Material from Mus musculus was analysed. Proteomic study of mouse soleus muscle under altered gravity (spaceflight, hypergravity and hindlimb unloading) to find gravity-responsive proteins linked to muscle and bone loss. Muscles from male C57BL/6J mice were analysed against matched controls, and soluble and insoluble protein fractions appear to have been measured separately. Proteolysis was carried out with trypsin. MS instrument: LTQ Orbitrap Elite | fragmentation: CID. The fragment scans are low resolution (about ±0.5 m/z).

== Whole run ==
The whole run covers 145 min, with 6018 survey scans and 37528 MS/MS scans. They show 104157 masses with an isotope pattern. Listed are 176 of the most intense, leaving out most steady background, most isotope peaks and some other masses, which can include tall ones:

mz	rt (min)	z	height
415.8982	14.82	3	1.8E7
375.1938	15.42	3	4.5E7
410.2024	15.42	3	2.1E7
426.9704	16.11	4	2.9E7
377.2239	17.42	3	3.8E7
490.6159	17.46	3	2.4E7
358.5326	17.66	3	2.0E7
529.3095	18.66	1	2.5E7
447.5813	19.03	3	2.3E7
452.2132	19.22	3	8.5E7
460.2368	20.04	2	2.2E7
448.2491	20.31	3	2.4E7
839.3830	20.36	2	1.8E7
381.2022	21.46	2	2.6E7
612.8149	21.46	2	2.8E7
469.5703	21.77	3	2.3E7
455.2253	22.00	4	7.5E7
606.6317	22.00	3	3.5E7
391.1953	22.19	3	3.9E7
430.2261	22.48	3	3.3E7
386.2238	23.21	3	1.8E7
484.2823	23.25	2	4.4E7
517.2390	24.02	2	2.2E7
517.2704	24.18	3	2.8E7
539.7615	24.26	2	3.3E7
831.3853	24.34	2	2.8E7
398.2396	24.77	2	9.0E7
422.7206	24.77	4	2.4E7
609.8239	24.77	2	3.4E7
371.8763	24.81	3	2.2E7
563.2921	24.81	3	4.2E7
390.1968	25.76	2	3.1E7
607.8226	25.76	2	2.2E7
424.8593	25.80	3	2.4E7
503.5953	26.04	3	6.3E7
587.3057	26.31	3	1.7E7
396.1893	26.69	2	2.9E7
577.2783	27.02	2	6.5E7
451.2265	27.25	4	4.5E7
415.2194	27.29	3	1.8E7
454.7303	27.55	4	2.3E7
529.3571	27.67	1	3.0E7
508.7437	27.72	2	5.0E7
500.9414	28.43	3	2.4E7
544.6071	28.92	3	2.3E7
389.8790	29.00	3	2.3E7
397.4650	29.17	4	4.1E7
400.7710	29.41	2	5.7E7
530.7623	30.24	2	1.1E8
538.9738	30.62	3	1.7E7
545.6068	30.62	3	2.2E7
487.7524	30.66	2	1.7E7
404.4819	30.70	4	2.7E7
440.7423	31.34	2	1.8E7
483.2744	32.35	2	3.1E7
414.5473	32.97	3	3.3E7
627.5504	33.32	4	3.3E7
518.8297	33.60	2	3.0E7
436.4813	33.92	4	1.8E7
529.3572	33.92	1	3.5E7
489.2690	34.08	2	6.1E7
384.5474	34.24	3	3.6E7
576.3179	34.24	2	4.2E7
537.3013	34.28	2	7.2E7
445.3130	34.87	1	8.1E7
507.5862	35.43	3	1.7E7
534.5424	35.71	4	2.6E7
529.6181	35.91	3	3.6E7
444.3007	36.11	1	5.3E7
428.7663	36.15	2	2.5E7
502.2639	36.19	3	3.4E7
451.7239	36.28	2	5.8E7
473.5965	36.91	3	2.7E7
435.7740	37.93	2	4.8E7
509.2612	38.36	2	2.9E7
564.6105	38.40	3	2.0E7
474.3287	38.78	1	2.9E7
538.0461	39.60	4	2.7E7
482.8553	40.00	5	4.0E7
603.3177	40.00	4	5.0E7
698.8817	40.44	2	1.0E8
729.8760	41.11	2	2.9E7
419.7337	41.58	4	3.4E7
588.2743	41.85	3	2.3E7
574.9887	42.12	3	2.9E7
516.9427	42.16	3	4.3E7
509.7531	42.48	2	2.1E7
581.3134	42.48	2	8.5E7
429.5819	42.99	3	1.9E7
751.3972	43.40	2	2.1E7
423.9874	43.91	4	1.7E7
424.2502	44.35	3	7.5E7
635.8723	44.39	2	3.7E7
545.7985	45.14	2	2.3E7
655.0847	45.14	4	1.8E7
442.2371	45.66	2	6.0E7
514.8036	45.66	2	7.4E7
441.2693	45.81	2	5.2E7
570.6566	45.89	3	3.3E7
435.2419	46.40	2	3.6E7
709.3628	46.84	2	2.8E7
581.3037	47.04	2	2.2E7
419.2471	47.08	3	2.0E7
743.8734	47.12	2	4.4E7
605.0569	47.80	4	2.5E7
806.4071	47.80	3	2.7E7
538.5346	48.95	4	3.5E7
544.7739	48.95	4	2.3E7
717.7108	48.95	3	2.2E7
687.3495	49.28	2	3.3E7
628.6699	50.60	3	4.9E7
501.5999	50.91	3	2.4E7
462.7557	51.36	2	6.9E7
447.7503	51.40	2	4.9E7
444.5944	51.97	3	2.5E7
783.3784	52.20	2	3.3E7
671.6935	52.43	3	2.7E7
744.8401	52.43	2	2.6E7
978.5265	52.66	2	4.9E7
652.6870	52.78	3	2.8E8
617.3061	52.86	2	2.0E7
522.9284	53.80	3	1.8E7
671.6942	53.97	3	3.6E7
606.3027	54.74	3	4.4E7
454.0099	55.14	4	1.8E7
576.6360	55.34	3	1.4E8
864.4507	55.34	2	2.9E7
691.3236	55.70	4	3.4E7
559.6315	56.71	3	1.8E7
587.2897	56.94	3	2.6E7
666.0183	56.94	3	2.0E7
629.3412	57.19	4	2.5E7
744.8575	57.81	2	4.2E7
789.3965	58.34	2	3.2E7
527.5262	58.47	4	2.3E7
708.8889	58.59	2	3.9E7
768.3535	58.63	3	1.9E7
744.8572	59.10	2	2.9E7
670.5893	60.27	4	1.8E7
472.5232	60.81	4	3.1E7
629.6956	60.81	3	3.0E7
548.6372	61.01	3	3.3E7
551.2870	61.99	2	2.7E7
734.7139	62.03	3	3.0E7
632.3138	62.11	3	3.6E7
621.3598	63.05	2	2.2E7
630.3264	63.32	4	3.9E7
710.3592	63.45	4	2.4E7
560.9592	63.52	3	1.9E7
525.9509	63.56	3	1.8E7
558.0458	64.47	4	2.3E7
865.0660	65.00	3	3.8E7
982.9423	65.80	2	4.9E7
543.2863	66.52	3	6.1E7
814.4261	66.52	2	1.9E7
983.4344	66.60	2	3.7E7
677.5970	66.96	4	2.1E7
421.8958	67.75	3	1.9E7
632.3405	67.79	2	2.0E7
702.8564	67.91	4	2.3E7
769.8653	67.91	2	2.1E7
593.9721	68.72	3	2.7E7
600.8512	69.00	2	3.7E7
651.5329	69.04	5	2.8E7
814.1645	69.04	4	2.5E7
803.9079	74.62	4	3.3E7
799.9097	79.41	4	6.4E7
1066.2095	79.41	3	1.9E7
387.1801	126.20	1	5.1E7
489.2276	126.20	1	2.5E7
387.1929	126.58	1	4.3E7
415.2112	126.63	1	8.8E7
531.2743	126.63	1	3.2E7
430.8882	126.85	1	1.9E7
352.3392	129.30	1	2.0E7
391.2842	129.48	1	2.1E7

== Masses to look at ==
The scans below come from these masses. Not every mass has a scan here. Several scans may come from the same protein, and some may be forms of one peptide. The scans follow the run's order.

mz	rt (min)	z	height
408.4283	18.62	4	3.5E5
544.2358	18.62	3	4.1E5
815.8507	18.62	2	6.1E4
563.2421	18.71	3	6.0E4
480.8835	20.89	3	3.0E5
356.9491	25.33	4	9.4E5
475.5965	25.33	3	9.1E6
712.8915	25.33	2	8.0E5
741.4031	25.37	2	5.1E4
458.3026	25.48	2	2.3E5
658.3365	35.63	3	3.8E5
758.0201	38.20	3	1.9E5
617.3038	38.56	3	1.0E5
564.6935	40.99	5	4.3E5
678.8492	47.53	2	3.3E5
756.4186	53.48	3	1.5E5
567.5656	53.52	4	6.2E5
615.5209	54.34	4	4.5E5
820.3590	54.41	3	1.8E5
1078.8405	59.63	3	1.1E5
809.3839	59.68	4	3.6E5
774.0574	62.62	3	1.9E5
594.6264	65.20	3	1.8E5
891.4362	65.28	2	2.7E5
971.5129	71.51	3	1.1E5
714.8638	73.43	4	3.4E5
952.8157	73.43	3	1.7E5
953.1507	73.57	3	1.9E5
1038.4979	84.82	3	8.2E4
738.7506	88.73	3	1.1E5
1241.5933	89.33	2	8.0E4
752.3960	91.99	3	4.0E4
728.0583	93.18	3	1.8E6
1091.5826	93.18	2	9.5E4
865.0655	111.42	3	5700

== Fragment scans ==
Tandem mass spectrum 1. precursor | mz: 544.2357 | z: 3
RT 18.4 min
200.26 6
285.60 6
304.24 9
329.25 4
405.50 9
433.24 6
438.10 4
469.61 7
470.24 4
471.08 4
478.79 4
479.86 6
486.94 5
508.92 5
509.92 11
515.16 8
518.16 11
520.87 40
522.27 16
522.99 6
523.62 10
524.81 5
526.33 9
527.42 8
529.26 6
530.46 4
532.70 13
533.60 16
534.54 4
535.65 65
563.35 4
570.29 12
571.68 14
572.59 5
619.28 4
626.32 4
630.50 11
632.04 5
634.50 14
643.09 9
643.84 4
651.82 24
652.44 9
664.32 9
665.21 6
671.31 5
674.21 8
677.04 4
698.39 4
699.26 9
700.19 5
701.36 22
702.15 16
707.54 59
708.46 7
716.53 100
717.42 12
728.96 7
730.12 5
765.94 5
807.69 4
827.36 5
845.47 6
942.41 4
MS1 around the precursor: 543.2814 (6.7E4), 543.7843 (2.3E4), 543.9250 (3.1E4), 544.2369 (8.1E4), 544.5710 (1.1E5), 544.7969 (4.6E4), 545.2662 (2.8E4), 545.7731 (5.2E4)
Best hit: AKEC(+57.02)WEQEHEER 0.99
Source protein: Troponin I, slow skeletal muscle (Tnni1, Q9WUZ5)
Ion assignments: [(716.53, "y10 2+"), (707.54, "y10-H2O 2+"), (520.87, "y11 3+"), (651.82, "y9 2+"), (522.27, "b8-H2O 2+"), (571.68, "y8 2+"), (570.29, "y4"), (304.24, "y2"), (664.32, "b10 2+"), (699.26, "y5"), (728.96, "b11 2+"), (433.24, "y3"), (200.26, "b2"), (827.36, "y6"), (700.19, "y5 M+1"), (329.25, "b3"), (478.79, "y7 2+")]

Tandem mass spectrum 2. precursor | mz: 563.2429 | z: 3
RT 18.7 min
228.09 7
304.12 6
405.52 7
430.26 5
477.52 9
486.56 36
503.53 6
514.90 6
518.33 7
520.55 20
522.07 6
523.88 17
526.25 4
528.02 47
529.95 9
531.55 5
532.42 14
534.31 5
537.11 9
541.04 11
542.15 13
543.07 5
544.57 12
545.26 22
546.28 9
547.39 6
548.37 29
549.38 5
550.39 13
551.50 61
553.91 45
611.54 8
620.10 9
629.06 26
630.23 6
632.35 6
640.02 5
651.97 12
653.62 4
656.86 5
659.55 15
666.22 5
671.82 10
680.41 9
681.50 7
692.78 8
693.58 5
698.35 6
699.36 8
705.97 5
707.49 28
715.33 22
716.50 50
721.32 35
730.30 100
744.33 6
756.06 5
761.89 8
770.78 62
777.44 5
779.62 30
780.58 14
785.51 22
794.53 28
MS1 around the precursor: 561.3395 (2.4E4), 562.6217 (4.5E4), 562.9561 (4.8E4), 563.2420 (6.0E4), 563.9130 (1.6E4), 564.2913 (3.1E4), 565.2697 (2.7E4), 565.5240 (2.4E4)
Compared with scan 1, this peptide measures about 57.02 Da heavier. Shared peaks include scan 1's y2, y5, y9 2+ and y10 2+. Moved by the same mass, divided by the ion's charge: that scan's b10 2+ to 692.78.
Best hit: (+57.02)-AKEC(+57.02)WEQEHEER 0.60 / AK(+57.02)EC(+57.02)WEQEHEER 0.25
The fragments leave the site open.
Source protein: Troponin I, slow skeletal muscle (Tnni1, Q9WUZ5)
Ion assignments (first sequence): [(716.50, "y10 2+"), (715.33, "b5-NH3"), (651.97, "y9 2+"), (699.36, "y5"), (692.78, "b10 2+"), (304.12, "y2")]

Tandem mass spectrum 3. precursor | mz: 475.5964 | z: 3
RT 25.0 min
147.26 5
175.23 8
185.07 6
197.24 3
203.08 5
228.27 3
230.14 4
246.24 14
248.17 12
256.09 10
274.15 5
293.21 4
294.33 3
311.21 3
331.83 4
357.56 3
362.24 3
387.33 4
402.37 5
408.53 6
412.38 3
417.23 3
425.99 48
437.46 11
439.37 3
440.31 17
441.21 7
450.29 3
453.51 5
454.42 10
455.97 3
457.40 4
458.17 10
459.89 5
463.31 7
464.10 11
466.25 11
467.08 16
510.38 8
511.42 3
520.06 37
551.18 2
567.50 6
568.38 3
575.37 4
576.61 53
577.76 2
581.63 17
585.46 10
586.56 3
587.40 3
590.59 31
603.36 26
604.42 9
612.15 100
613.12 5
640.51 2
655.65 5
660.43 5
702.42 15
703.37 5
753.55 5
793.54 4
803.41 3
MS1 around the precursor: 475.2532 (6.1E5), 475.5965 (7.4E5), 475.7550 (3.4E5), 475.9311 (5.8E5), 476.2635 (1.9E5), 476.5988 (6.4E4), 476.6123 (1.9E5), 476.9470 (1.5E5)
Best hit: DSALSTHKPIEVK 0.99
Source protein: Isoform 2 of LIM domain-binding protein 3 (Ldb3, Q9JKS4-2) (or a close relative)
Ion assignments: [(612.15, "y11 2+"), (576.61, "y10 2+"), (425.99, "y7 2+"), (520.06, "y9 2+"), (590.59, "b11 2+"), (246.24, "y2"), (437.46, "y12 3+"), (585.46, "y5"), (256.09, "b3-H2O"), (203.08, "b2"), (274.15, "b3"), (147.26, "y1"), (575.37, "b6"), (387.33, "b4"), (586.56, "y5 M+1")]

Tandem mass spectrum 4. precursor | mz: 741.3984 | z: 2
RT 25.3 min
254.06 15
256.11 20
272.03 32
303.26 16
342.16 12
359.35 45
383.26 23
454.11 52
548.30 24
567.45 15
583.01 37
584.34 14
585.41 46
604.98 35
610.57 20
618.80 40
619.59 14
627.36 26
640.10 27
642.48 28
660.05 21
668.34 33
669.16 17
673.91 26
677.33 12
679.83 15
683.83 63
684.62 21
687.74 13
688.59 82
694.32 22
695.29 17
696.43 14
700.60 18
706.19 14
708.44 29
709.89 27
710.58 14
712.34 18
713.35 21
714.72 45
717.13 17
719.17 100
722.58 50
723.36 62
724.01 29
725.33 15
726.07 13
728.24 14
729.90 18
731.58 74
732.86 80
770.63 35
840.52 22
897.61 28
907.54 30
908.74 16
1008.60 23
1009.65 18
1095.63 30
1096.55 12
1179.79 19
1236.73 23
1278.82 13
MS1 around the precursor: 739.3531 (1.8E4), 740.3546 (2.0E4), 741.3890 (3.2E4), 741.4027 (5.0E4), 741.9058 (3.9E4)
Against scan 3, this peptide measures about 57.01 Da heavier. Recurring here: that scan's y5. Shifted by that mass, divided by the ion's charge: that scan's y9 2+ to 548.30, y10 2+ to 604.98.
Best hit: DSALSTHK(+57.02)PIEVK 0.70
Source protein: Isoform 2 of LIM domain-binding protein 3 (Ldb3, Q9JKS4-2) (or a close relative), if the peptide is right
Ion assignments: [(732.86, "precursor-H2O 2+"), (683.83, "y12 2+"), (585.41, "y5"), (770.63, "y6"), (604.98, "y10 2+"), (1095.63, "y9"), (907.54, "y7"), (897.61, "b8"), (548.30, "y9 2+"), (1236.73, "b11"), (1008.60, "y8"), (694.32, "b7-H2O"), (256.11, "b3-H2O"), (712.34, "b7"), (1009.65, "y8 M+1"), (908.74, "y7 M+1"), (1096.55, "y9 M+1")]

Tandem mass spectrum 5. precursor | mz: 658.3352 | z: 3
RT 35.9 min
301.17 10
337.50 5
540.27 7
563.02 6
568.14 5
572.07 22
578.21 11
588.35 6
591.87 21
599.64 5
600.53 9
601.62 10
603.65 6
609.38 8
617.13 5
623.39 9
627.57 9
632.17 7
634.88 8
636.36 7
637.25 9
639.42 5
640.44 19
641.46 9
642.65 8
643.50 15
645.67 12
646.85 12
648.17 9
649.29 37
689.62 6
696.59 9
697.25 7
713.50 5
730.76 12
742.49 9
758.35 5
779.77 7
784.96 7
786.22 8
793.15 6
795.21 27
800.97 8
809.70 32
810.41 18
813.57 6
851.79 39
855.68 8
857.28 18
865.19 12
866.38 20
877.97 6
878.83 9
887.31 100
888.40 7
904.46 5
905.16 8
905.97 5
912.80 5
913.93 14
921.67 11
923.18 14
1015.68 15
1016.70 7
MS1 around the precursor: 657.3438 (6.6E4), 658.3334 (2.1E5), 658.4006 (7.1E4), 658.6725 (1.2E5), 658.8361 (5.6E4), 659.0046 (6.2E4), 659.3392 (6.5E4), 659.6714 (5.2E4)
Best hit: unidentified

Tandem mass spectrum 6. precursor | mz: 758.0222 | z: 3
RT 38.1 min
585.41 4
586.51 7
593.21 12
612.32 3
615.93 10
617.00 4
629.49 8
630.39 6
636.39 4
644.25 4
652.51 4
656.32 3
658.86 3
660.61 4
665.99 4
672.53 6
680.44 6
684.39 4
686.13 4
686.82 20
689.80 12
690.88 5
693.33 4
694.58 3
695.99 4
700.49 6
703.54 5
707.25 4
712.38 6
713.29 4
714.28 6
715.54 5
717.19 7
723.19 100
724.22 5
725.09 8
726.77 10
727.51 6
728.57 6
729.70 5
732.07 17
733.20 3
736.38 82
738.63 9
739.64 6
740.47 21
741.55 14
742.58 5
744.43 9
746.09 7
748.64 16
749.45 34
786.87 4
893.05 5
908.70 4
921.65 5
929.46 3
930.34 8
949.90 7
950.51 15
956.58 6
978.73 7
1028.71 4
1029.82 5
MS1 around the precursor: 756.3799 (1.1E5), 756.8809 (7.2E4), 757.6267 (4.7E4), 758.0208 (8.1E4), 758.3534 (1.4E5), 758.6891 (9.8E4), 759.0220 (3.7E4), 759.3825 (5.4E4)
Best hit: not identified

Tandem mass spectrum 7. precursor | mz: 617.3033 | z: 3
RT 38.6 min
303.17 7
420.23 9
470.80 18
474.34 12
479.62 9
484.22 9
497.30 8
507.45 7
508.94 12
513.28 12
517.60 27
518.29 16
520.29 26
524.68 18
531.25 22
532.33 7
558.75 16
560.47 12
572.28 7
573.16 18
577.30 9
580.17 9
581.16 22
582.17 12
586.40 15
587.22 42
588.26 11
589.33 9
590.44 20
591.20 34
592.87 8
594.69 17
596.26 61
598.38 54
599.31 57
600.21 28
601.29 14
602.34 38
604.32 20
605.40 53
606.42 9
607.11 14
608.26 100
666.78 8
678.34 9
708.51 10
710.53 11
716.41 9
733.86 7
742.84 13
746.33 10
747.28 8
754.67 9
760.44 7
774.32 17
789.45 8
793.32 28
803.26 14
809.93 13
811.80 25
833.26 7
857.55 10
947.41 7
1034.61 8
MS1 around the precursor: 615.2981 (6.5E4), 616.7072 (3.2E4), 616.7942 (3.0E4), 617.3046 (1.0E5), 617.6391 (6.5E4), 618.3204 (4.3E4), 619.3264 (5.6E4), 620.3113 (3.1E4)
Best hit: (+57.02)-ARVPQTFTVDC(+57.02)SQAGR 0.60
Source protein: Filamin-C (Flnc, Q8VHX6), if the peptide is right
Ion assignments: [(587.22, "b10 2+"), (591.20, "b5-H2O"), (793.32, "y7"), (774.32, "b13 2+ or y14-H2O 2+"), (518.29, "y5"), (809.93, "b14 2+"), (710.53, "b12 2+ or b6"), (857.55, "b7"), (678.34, "y6"), (497.30, "y9 2+"), (666.78, "b11 2+"), (733.86, "y13 2+"), (303.17, "y3")]

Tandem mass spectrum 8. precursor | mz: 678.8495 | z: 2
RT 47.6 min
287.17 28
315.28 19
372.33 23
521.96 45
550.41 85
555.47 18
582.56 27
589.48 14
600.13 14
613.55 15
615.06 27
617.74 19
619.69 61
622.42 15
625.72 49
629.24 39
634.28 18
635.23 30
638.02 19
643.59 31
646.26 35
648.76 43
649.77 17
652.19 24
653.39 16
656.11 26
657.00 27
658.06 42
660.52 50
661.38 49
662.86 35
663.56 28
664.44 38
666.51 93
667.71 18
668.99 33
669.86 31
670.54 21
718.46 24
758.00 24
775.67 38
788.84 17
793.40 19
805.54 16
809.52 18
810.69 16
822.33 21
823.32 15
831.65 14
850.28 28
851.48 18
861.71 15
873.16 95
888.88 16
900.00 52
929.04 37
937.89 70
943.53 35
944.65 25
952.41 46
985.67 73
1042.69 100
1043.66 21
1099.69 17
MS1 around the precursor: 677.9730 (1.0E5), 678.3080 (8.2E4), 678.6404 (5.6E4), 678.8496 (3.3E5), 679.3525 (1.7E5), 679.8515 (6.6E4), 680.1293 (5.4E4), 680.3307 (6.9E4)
Best hit: AWGPGLE(+57.02)TGQVGK 0.20 / AWGPGLETGQVGK(+57.02) 0.15 / (+57.02)-AWGPGLETGQVGK 0.15
The fragments leave the site open.
Source protein: Filamin-C (Flnc, Q8VHX6), if the peptide is right
Ion assignments (first sequence): [(1042.69, "y10"), (550.41, "y11 2+"), (521.96, "y10 2+"), (775.67, "y7"), (643.59, "y12 2+"), (287.17, "a3"), (1043.66, "y10 M+1"), (315.28, "b3"), (1099.69, "y11"), (589.48, "y6")]

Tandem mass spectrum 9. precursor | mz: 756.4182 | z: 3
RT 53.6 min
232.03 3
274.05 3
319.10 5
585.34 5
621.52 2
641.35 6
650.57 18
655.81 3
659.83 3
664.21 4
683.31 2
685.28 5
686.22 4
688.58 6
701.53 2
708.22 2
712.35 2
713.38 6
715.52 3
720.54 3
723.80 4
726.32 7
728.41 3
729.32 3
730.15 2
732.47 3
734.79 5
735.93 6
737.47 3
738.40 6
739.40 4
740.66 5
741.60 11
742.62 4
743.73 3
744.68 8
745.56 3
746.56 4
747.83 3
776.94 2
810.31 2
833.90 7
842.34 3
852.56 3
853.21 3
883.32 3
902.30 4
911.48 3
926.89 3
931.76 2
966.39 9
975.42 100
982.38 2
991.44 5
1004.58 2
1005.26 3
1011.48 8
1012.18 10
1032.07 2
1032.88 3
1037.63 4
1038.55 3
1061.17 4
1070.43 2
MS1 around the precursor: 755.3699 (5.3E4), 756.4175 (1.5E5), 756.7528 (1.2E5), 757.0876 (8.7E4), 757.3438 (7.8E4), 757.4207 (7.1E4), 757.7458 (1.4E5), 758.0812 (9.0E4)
Best hit: (+57.02)-FNPSVLKDSALSTHKPIEVK 0.85
Source protein: Isoform 2 of LIM domain-binding protein 3 (Ldb3, Q9JKS4-2) (or a close relative)
Ion assignments: [(975.42, "y18 2+"), (650.57, "y18 3+ or b12-NH3 2+"), (966.39, "y18-H2O 2+ or y18-NH3 2+"), (713.38, "y6"), (319.10, "b2"), (585.34, "y5"), (1032.07, "y19 2+"), (776.94, "y14 2+")]

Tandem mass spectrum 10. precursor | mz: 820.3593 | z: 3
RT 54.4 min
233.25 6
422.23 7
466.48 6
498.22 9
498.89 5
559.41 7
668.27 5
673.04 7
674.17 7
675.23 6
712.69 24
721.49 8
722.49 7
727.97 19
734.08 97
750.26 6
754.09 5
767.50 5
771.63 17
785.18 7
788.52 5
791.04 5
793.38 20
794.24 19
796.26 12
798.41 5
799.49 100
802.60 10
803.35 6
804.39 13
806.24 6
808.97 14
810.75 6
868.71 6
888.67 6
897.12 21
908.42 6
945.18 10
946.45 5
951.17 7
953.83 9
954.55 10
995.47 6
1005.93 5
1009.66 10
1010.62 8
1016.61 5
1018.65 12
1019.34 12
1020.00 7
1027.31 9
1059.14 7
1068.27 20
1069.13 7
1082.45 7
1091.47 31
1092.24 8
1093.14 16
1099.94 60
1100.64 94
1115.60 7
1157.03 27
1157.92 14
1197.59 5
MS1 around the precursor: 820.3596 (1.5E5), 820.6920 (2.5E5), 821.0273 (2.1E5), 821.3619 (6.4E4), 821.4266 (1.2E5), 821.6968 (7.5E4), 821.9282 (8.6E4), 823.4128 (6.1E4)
Best hit: FIYENHPDVFSDSSM(+15.99)DHFQK 0.99
Source protein: Myozenin-1 (Myoz1, Q9JK37)
Ion assignments: [(734.08, "y18 3+"), (1099.94, "y18 2+"), (897.12, "y15 2+"), (1093.14, "b18 2+"), (804.39, "b6"), (1018.65, "y17 2+"), (1019.34, "b17 2+"), (945.18, "y16-H2O 2+"), (1009.66, "y17-H2O 2+"), (953.83, "y16 2+"), (498.22, "y8 2+"), (1115.60, "b9"), (951.17, "b16 2+"), (559.41, "y4"), (673.04, "y11 2+"), (422.23, "y3"), (908.42, "y7"), (995.47, "y8"), (233.25, "a2"), (1197.59, "y10"), (1016.61, "b8")]

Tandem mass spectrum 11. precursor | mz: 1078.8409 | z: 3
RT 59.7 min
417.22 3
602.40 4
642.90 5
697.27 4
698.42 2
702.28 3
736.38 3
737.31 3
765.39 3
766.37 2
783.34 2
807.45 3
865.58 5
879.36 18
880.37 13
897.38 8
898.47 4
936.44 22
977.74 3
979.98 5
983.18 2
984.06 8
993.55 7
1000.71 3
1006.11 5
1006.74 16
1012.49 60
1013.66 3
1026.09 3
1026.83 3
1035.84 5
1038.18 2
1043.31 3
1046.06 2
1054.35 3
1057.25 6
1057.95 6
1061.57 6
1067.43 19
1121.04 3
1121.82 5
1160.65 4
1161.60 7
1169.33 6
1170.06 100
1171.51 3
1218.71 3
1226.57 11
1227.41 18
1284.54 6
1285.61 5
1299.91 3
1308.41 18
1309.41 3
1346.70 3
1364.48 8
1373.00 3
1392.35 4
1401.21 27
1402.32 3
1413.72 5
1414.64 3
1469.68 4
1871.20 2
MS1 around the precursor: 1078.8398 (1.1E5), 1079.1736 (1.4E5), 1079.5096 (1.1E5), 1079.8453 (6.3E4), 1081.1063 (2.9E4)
Best hit: EAPHGQYNPPTGDGSLSIEGFSKENQGVYR 0.90
Source protein: Myomesin-3 (Myom3, A2ABU4)
Ion assignments: [(1170.06, "y22 2+"), (1012.49, "y28 3+"), (936.44, "y17 2+"), (1308.41, "y24 2+"), (1227.41, "y10"), (879.36, "b8-H2O"), (1226.57, "y23 2+"), (1364.48, "b13"), (897.38, "b8"), (1284.54, "y11"), (642.90, "y11 2+"), (1413.72, "y12"), (1285.61, "y11 M+1"), (898.47, "b8 M+1"), (765.39, "b7-H2O"), (1121.04, "y21 2+"), (807.45, "y14 2+"), (736.38, "y6"), (1414.64, "y12 M+1"), (417.22, "b4-H2O"), (783.34, "b7")]

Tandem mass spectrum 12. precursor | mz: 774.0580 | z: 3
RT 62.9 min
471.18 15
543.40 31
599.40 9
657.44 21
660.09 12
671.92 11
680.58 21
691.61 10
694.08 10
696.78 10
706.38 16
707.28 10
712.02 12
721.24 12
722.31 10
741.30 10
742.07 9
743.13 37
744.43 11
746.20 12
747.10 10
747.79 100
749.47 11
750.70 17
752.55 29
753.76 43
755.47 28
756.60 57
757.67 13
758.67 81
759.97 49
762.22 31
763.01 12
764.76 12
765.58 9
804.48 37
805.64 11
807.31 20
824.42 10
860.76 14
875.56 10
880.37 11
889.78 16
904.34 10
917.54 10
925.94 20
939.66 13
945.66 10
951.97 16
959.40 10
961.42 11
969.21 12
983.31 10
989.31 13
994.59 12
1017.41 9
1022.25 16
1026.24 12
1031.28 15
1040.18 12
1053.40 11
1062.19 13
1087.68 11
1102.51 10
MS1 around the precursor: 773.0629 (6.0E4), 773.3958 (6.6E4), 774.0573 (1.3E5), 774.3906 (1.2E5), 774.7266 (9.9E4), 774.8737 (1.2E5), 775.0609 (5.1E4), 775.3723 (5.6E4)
Best hit: VVANSPANADYQER(+0.98)FNPSVLK 0.85
Source protein: Isoform 2 of LIM domain-binding protein 3 (Ldb3, Q9JKS4-2) (or a close relative)
Ion assignments: [(758.67, "b14 2+"), (804.48, "y7"), (543.40, "y5"), (680.58, "b13 2+"), (657.44, "y6"), (889.78, "b16 2+"), (471.18, "b5"), (1031.28, "b19 2+"), (1026.24, "y18 2+"), (969.21, "y17 2+"), (1087.68, "b20 2+"), (805.64, "y7 M+1"), (961.42, "y8"), (824.42, "b9"), (1102.51, "b11"), (691.61, "y11 2+")]

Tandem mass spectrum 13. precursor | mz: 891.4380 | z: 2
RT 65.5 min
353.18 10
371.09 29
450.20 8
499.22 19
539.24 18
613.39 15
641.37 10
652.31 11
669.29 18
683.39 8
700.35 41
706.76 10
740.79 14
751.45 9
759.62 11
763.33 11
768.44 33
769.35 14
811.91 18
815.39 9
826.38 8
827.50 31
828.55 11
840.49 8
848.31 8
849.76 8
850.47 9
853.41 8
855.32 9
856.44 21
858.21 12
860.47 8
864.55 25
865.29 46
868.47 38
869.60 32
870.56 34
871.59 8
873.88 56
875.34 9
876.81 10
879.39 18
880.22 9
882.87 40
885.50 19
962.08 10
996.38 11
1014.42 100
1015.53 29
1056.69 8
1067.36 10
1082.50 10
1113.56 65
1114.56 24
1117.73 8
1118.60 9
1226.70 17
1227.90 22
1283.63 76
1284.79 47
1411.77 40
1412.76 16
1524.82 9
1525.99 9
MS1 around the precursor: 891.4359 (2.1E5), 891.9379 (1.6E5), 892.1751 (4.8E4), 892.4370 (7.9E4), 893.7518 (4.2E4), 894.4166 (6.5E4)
Best hit: C(+57.02)PIQGLVEGQSYQFR 0.99
Source protein: Myomesin-3 (Myom3, A2ABU4)
Ion assignments: [(1014.42, "y8"), (1283.63, "y11"), (1113.56, "y9"), (1284.79, "y11 M+1"), (700.35, "y5"), (882.87, "precursor-H2O 2+"), (1411.77, "y12"), (768.44, "b7"), (1015.53, "y8 M+1"), (371.09, "b3"), (1114.56, "y9 M+1"), (885.50, "y7"), (499.22, "b4"), (539.24, "b5-NH3"), (669.29, "b6"), (879.39, "b8-H2O"), (1226.70, "y10"), (1412.76, "y12 M+1"), (613.39, "y4"), (769.35, "b7 M+1"), (652.31, "b6-NH3"), (641.37, "a6"), (1082.50, "b10"), (353.18, "b3-H2O"), (1524.82, "y13"), (880.22, "b8-H2O M+1"), (751.45, "b7-NH3"), (1525.99, "y13 M+1"), (450.20, "y3"), (683.39, "y5-NH3")]

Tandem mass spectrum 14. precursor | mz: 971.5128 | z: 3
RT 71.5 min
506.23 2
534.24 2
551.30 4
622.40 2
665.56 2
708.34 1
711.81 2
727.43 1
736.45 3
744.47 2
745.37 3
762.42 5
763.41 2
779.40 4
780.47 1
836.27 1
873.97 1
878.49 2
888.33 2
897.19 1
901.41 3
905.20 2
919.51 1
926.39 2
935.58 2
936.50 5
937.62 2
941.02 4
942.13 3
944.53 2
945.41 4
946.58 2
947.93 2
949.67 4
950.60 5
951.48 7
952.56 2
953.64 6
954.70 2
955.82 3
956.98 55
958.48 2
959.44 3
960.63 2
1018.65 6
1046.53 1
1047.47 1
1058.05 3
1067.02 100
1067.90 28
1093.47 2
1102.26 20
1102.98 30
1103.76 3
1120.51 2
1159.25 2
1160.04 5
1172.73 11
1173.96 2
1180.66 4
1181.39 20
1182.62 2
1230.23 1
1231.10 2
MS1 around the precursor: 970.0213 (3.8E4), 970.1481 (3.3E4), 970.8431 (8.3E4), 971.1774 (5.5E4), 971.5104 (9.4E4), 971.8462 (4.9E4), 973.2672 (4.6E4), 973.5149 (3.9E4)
Best hit: no peptide assigned

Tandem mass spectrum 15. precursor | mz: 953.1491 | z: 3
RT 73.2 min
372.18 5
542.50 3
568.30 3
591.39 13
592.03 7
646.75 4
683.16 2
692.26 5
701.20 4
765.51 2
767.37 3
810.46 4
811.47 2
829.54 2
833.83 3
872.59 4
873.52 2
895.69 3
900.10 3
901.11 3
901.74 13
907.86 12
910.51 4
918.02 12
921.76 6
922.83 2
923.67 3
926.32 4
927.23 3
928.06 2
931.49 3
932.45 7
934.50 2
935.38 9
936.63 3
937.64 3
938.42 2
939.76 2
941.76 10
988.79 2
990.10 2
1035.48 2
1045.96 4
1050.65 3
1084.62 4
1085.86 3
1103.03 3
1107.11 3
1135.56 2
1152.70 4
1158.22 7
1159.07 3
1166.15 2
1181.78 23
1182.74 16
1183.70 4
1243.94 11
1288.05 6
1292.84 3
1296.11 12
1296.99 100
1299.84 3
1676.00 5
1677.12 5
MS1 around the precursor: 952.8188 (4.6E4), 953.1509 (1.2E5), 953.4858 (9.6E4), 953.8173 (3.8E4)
Best hit: HQPYQLNASLFTFQPPDSKDGLPQK picked at isotope +1 0.85
Source protein: Synaptopodin-2 (Synpo2, Q91YE8)
Ion assignments: [(1181.78, "y11"), (1182.74, "y11 M+1"), (591.39, "y11 2+"), (1296.11, "y23 2+"), (935.38, "b16 2+ or b8-NH3"), (1158.22, "b20 2+"), (1676.00, "b14"), (372.18, "y3"), (1677.12, "b14 M+1"), (1084.62, "y10"), (872.59, "y8"), (1152.70, "b10"), (701.20, "b12 2+"), (542.50, "y5"), (1299.84, "b11"), (988.79, "y18 2+"), (873.52, "y8 M+1"), (934.50, "b8-H2O"), (1135.56, "b10-NH3"), (1166.15, "y21 2+")]

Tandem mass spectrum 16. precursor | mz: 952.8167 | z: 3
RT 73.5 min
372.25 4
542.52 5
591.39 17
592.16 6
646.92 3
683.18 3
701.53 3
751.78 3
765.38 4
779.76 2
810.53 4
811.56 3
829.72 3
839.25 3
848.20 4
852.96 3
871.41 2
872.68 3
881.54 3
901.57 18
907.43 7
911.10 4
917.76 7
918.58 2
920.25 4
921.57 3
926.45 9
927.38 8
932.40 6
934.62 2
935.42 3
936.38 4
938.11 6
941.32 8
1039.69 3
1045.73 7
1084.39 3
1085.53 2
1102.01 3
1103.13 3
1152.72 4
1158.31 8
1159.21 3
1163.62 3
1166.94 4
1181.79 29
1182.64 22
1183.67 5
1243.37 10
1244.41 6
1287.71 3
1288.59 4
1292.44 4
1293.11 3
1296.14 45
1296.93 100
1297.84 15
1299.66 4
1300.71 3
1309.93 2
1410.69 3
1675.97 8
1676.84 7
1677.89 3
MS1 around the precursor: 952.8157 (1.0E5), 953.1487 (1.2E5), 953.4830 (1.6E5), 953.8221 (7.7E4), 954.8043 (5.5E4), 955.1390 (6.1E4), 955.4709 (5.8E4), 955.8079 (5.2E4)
Best hit: HQPYQLNASLFTFQPPDSKDGLPQK 0.99
Source protein: Synaptopodin-2 (Synpo2, Q91YE8)
Ion assignments: [(1296.14, "y23 2+"), (1181.79, "y11"), (1182.64, "y11 M+1"), (591.39, "y11 2+"), (1243.37, "b22 2+"), (926.45, "b16-H2O 2+"), (1158.31, "b20 2+"), (1675.97, "b14"), (1676.84, "b14 M+1"), (1045.73, "y19 2+"), (542.52, "y5"), (1152.72, "b10"), (372.25, "y3"), (1299.66, "b11"), (872.68, "y8"), (1039.69, "b9"), (1300.71, "b11 M+1"), (881.54, "b7"), (934.62, "b8-H2O"), (1309.93, "y12"), (779.76, "y14 2+")]

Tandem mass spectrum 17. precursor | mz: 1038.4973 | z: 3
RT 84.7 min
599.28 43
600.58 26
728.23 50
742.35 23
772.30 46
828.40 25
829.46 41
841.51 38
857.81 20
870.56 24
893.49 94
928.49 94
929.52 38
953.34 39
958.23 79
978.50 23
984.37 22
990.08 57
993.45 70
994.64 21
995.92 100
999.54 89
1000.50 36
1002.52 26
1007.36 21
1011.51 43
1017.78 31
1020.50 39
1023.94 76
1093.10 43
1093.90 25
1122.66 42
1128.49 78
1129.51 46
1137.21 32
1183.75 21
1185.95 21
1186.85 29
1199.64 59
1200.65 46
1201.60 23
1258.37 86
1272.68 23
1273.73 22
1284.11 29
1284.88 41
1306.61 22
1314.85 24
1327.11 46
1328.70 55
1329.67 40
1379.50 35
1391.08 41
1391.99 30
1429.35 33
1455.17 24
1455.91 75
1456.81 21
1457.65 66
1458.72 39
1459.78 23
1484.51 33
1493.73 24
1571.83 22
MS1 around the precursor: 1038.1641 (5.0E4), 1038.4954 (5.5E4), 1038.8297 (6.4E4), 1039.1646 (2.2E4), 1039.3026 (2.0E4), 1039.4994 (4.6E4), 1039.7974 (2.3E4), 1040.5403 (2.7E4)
Best hit: not identified

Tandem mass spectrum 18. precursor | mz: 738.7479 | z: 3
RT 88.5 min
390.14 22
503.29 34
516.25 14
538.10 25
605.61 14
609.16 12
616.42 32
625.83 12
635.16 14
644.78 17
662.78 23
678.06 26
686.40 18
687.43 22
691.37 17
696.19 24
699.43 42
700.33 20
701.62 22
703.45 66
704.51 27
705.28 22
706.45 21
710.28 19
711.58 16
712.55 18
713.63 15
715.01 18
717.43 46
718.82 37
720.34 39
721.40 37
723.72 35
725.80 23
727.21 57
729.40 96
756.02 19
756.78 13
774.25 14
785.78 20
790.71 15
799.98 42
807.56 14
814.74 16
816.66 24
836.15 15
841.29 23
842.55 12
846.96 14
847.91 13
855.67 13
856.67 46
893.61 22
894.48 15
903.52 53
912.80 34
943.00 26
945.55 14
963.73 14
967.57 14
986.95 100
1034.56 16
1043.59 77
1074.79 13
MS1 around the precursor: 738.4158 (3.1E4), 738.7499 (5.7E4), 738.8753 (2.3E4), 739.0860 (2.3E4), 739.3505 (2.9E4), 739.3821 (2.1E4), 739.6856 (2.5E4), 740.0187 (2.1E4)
Best hit: KISVPRDVMLEELSLLTNR picked at isotope +1 0.45
Source protein: Myozenin-1 (Myoz1, Q9JK37), if the peptide is right
Ion assignments: [(986.95, "y17 2+"), (703.45, "y6"), (699.43, "b12 2+"), (503.29, "y4"), (912.80, "b16 2+"), (616.42, "y5"), (704.51, "y6 M+1"), (943.00, "y16 2+"), (538.10, "y9 2+"), (816.66, "y7"), (390.14, "y3"), (893.61, "y15 2+"), (756.02, "b13 2+"), (686.40, "y6-NH3"), (945.55, "y8"), (635.16, "b11 2+"), (1074.79, "y9")]

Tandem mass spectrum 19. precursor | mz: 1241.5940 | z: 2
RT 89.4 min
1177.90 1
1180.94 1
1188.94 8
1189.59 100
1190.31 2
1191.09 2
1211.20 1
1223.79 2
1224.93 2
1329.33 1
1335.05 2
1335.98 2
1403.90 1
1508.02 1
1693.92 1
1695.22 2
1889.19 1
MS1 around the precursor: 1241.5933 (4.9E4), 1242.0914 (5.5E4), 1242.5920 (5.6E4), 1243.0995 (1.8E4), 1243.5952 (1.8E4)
Best hit: no peptide assigned

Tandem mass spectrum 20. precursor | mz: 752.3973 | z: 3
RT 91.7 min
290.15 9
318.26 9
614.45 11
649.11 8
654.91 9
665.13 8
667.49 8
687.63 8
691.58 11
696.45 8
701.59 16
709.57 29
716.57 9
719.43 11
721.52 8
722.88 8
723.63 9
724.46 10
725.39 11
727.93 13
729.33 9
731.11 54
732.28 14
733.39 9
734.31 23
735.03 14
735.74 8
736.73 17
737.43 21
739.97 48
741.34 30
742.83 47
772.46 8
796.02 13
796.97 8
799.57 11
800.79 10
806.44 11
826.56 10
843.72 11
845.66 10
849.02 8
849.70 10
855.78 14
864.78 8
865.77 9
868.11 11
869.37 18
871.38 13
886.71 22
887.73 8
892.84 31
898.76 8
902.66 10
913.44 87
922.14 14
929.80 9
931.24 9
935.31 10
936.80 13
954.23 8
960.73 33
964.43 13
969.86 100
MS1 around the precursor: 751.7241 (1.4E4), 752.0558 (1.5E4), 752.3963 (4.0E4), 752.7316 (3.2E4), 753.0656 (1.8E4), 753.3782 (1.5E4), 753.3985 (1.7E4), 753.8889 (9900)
Best hit: unknown

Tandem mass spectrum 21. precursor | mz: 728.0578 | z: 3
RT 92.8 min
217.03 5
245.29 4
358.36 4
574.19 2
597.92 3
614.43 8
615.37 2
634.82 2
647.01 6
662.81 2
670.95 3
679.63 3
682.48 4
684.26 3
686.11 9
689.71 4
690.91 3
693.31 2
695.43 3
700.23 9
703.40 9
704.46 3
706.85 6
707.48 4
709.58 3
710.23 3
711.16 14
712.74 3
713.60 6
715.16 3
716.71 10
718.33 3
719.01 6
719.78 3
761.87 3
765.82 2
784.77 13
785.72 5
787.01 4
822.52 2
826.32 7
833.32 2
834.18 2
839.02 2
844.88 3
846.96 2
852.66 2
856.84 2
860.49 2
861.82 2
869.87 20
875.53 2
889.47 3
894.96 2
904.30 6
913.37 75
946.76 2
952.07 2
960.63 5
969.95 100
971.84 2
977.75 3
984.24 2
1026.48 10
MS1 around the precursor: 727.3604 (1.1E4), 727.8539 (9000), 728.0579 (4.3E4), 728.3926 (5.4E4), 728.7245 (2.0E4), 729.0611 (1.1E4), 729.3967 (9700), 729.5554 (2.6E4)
Best hit: MLISSEDVLHSWAVPSLGLK 0.99
Source protein: Cytochrome c oxidase subunit 2 (Mtco2, P00405)
Ion assignments: [(969.95, "y18 2+"), (913.37, "y17 2+"), (869.87, "y16 2+"), (784.77, "y8 or b14 2+"), (1026.48, "y19 2+"), (700.23, "b12 2+"), (614.43, "y6"), (713.60, "y7"), (358.36, "b3"), (245.29, "b2"), (615.37, "y6 M+1"), (875.53, "b8")]

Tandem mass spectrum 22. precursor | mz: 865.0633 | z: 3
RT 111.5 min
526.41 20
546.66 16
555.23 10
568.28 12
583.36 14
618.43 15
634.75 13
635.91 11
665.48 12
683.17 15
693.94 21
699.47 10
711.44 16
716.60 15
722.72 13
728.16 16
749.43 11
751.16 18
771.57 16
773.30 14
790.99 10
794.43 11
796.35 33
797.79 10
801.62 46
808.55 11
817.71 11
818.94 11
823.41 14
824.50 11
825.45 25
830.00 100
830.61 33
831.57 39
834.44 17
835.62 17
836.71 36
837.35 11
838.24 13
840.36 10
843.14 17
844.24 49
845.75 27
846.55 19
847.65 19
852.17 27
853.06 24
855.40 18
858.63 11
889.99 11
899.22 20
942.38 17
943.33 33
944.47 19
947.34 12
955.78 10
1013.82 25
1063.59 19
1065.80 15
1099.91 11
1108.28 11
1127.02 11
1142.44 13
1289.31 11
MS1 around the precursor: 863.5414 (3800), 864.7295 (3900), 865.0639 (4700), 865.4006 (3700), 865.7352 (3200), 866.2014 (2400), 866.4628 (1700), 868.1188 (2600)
Best hit: ATAEQLKTVMDDFAQFLDTC(+57.02)C(+57.02)K picked at isotope +1 0.35
Source protein: Albumin (Alb, P07724), if the peptide is right
Ion assignments: [(796.35, "y6"), (943.33, "y7"), (825.45, "b15 2+ or b8-H2O"), (899.22, "b16 2+"), (1063.59, "b19 2+"), (944.47, "y7 M+1"), (942.38, "b9"), (683.17, "y5"), (1142.44, "y9"), (568.28, "y4")]

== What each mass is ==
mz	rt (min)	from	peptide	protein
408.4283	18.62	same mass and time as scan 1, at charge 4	AKEC(+57.02)WEQEHEER	Tnni1
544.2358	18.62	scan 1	AKEC(+57.02)WEQEHEER	Tnni1
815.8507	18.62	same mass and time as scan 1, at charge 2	AKEC(+57.02)WEQEHEER	Tnni1
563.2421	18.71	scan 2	(+57.02)-AKEC(+57.02)WEQEHEER (site uncertain)	Tnni1
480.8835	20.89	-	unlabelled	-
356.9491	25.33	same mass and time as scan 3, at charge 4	DSALSTHKPIEVK	Ldb3 (or a close relative)
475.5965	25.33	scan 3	DSALSTHKPIEVK	Ldb3 (or a close relative)
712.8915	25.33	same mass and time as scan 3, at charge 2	DSALSTHKPIEVK	Ldb3 (or a close relative)
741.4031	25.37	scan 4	DSALSTHK(+57.02)PIEVK (uncertain)	Ldb3 (or a close relative), if the peptide is right
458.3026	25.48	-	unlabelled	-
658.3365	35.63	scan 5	unlabelled	-
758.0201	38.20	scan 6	unlabelled	-
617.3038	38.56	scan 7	(+57.02)-ARVPQTFTVDC(+57.02)SQAGR (uncertain)	Flnc, if the peptide is right
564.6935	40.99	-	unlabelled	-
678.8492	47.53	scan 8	AWGPGLE(+57.02)TGQVGK (only a guess)	Flnc, if the peptide is right
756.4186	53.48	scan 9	(+57.02)-FNPSVLKDSALSTHKPIEVK	Ldb3 (or a close relative)
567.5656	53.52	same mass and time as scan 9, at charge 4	(+57.02)-FNPSVLKDSALSTHKPIEVK	Ldb3 (or a close relative)
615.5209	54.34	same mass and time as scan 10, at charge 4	FIYENHPDVFSDSSM(+15.99)DHFQK	Myoz1
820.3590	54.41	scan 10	FIYENHPDVFSDSSM(+15.99)DHFQK	Myoz1
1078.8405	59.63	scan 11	EAPHGQYNPPTGDGSLSIEGFSKENQGVYR	Myom3
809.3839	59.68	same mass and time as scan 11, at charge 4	EAPHGQYNPPTGDGSLSIEGFSKENQGVYR	Myom3
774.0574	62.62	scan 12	VVANSPANADYQER(+0.98)FNPSVLK	Ldb3 (or a close relative)
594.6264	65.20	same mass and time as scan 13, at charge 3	C(+57.02)PIQGLVEGQSYQFR	Myom3
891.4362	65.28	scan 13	C(+57.02)PIQGLVEGQSYQFR	Myom3
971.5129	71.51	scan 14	unlabelled	-
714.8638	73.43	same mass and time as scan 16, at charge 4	HQPYQLNASLFTFQPPDSKDGLPQK	Synpo2
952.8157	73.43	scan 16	HQPYQLNASLFTFQPPDSKDGLPQK	Synpo2
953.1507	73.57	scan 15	HQPYQLNASLFTFQPPDSKDGLPQK picked at isotope +1	Synpo2
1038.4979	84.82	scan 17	unlabelled	-
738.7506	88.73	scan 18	KISVPRDVMLEELSLLTNR picked at isotope +1 (only a guess)	Myoz1, if the peptide is right
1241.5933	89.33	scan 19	unlabelled	-
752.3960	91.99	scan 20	unlabelled	-
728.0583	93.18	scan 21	MLISSEDVLHSWAVPSLGLK	Mtco2
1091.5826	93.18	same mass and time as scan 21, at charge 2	MLISSEDVLHSWAVPSLGLK	Mtco2
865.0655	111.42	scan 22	ATAEQLKTVMDDFAQFLDTC(+57.02)C(+57.02)K picked at isotope +1 (only a guess)	Alb, if the peptide is right

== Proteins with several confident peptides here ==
- Scans 3, 9 and 12: 3 peptides of Isoform 2 of LIM domain-binding protein 3 (Ldb3, Q9JKS4-2). These scans cover residues 108-141 of its 684 residues. Each could also come from a close relative. Scan 4 may belong here too.
- Scans 11 and 13: 2 peptides of Myomesin-3 (Myom3, A2ABU4). These scans cover residues 433-447 and 1161-1190 of its 1439 residues.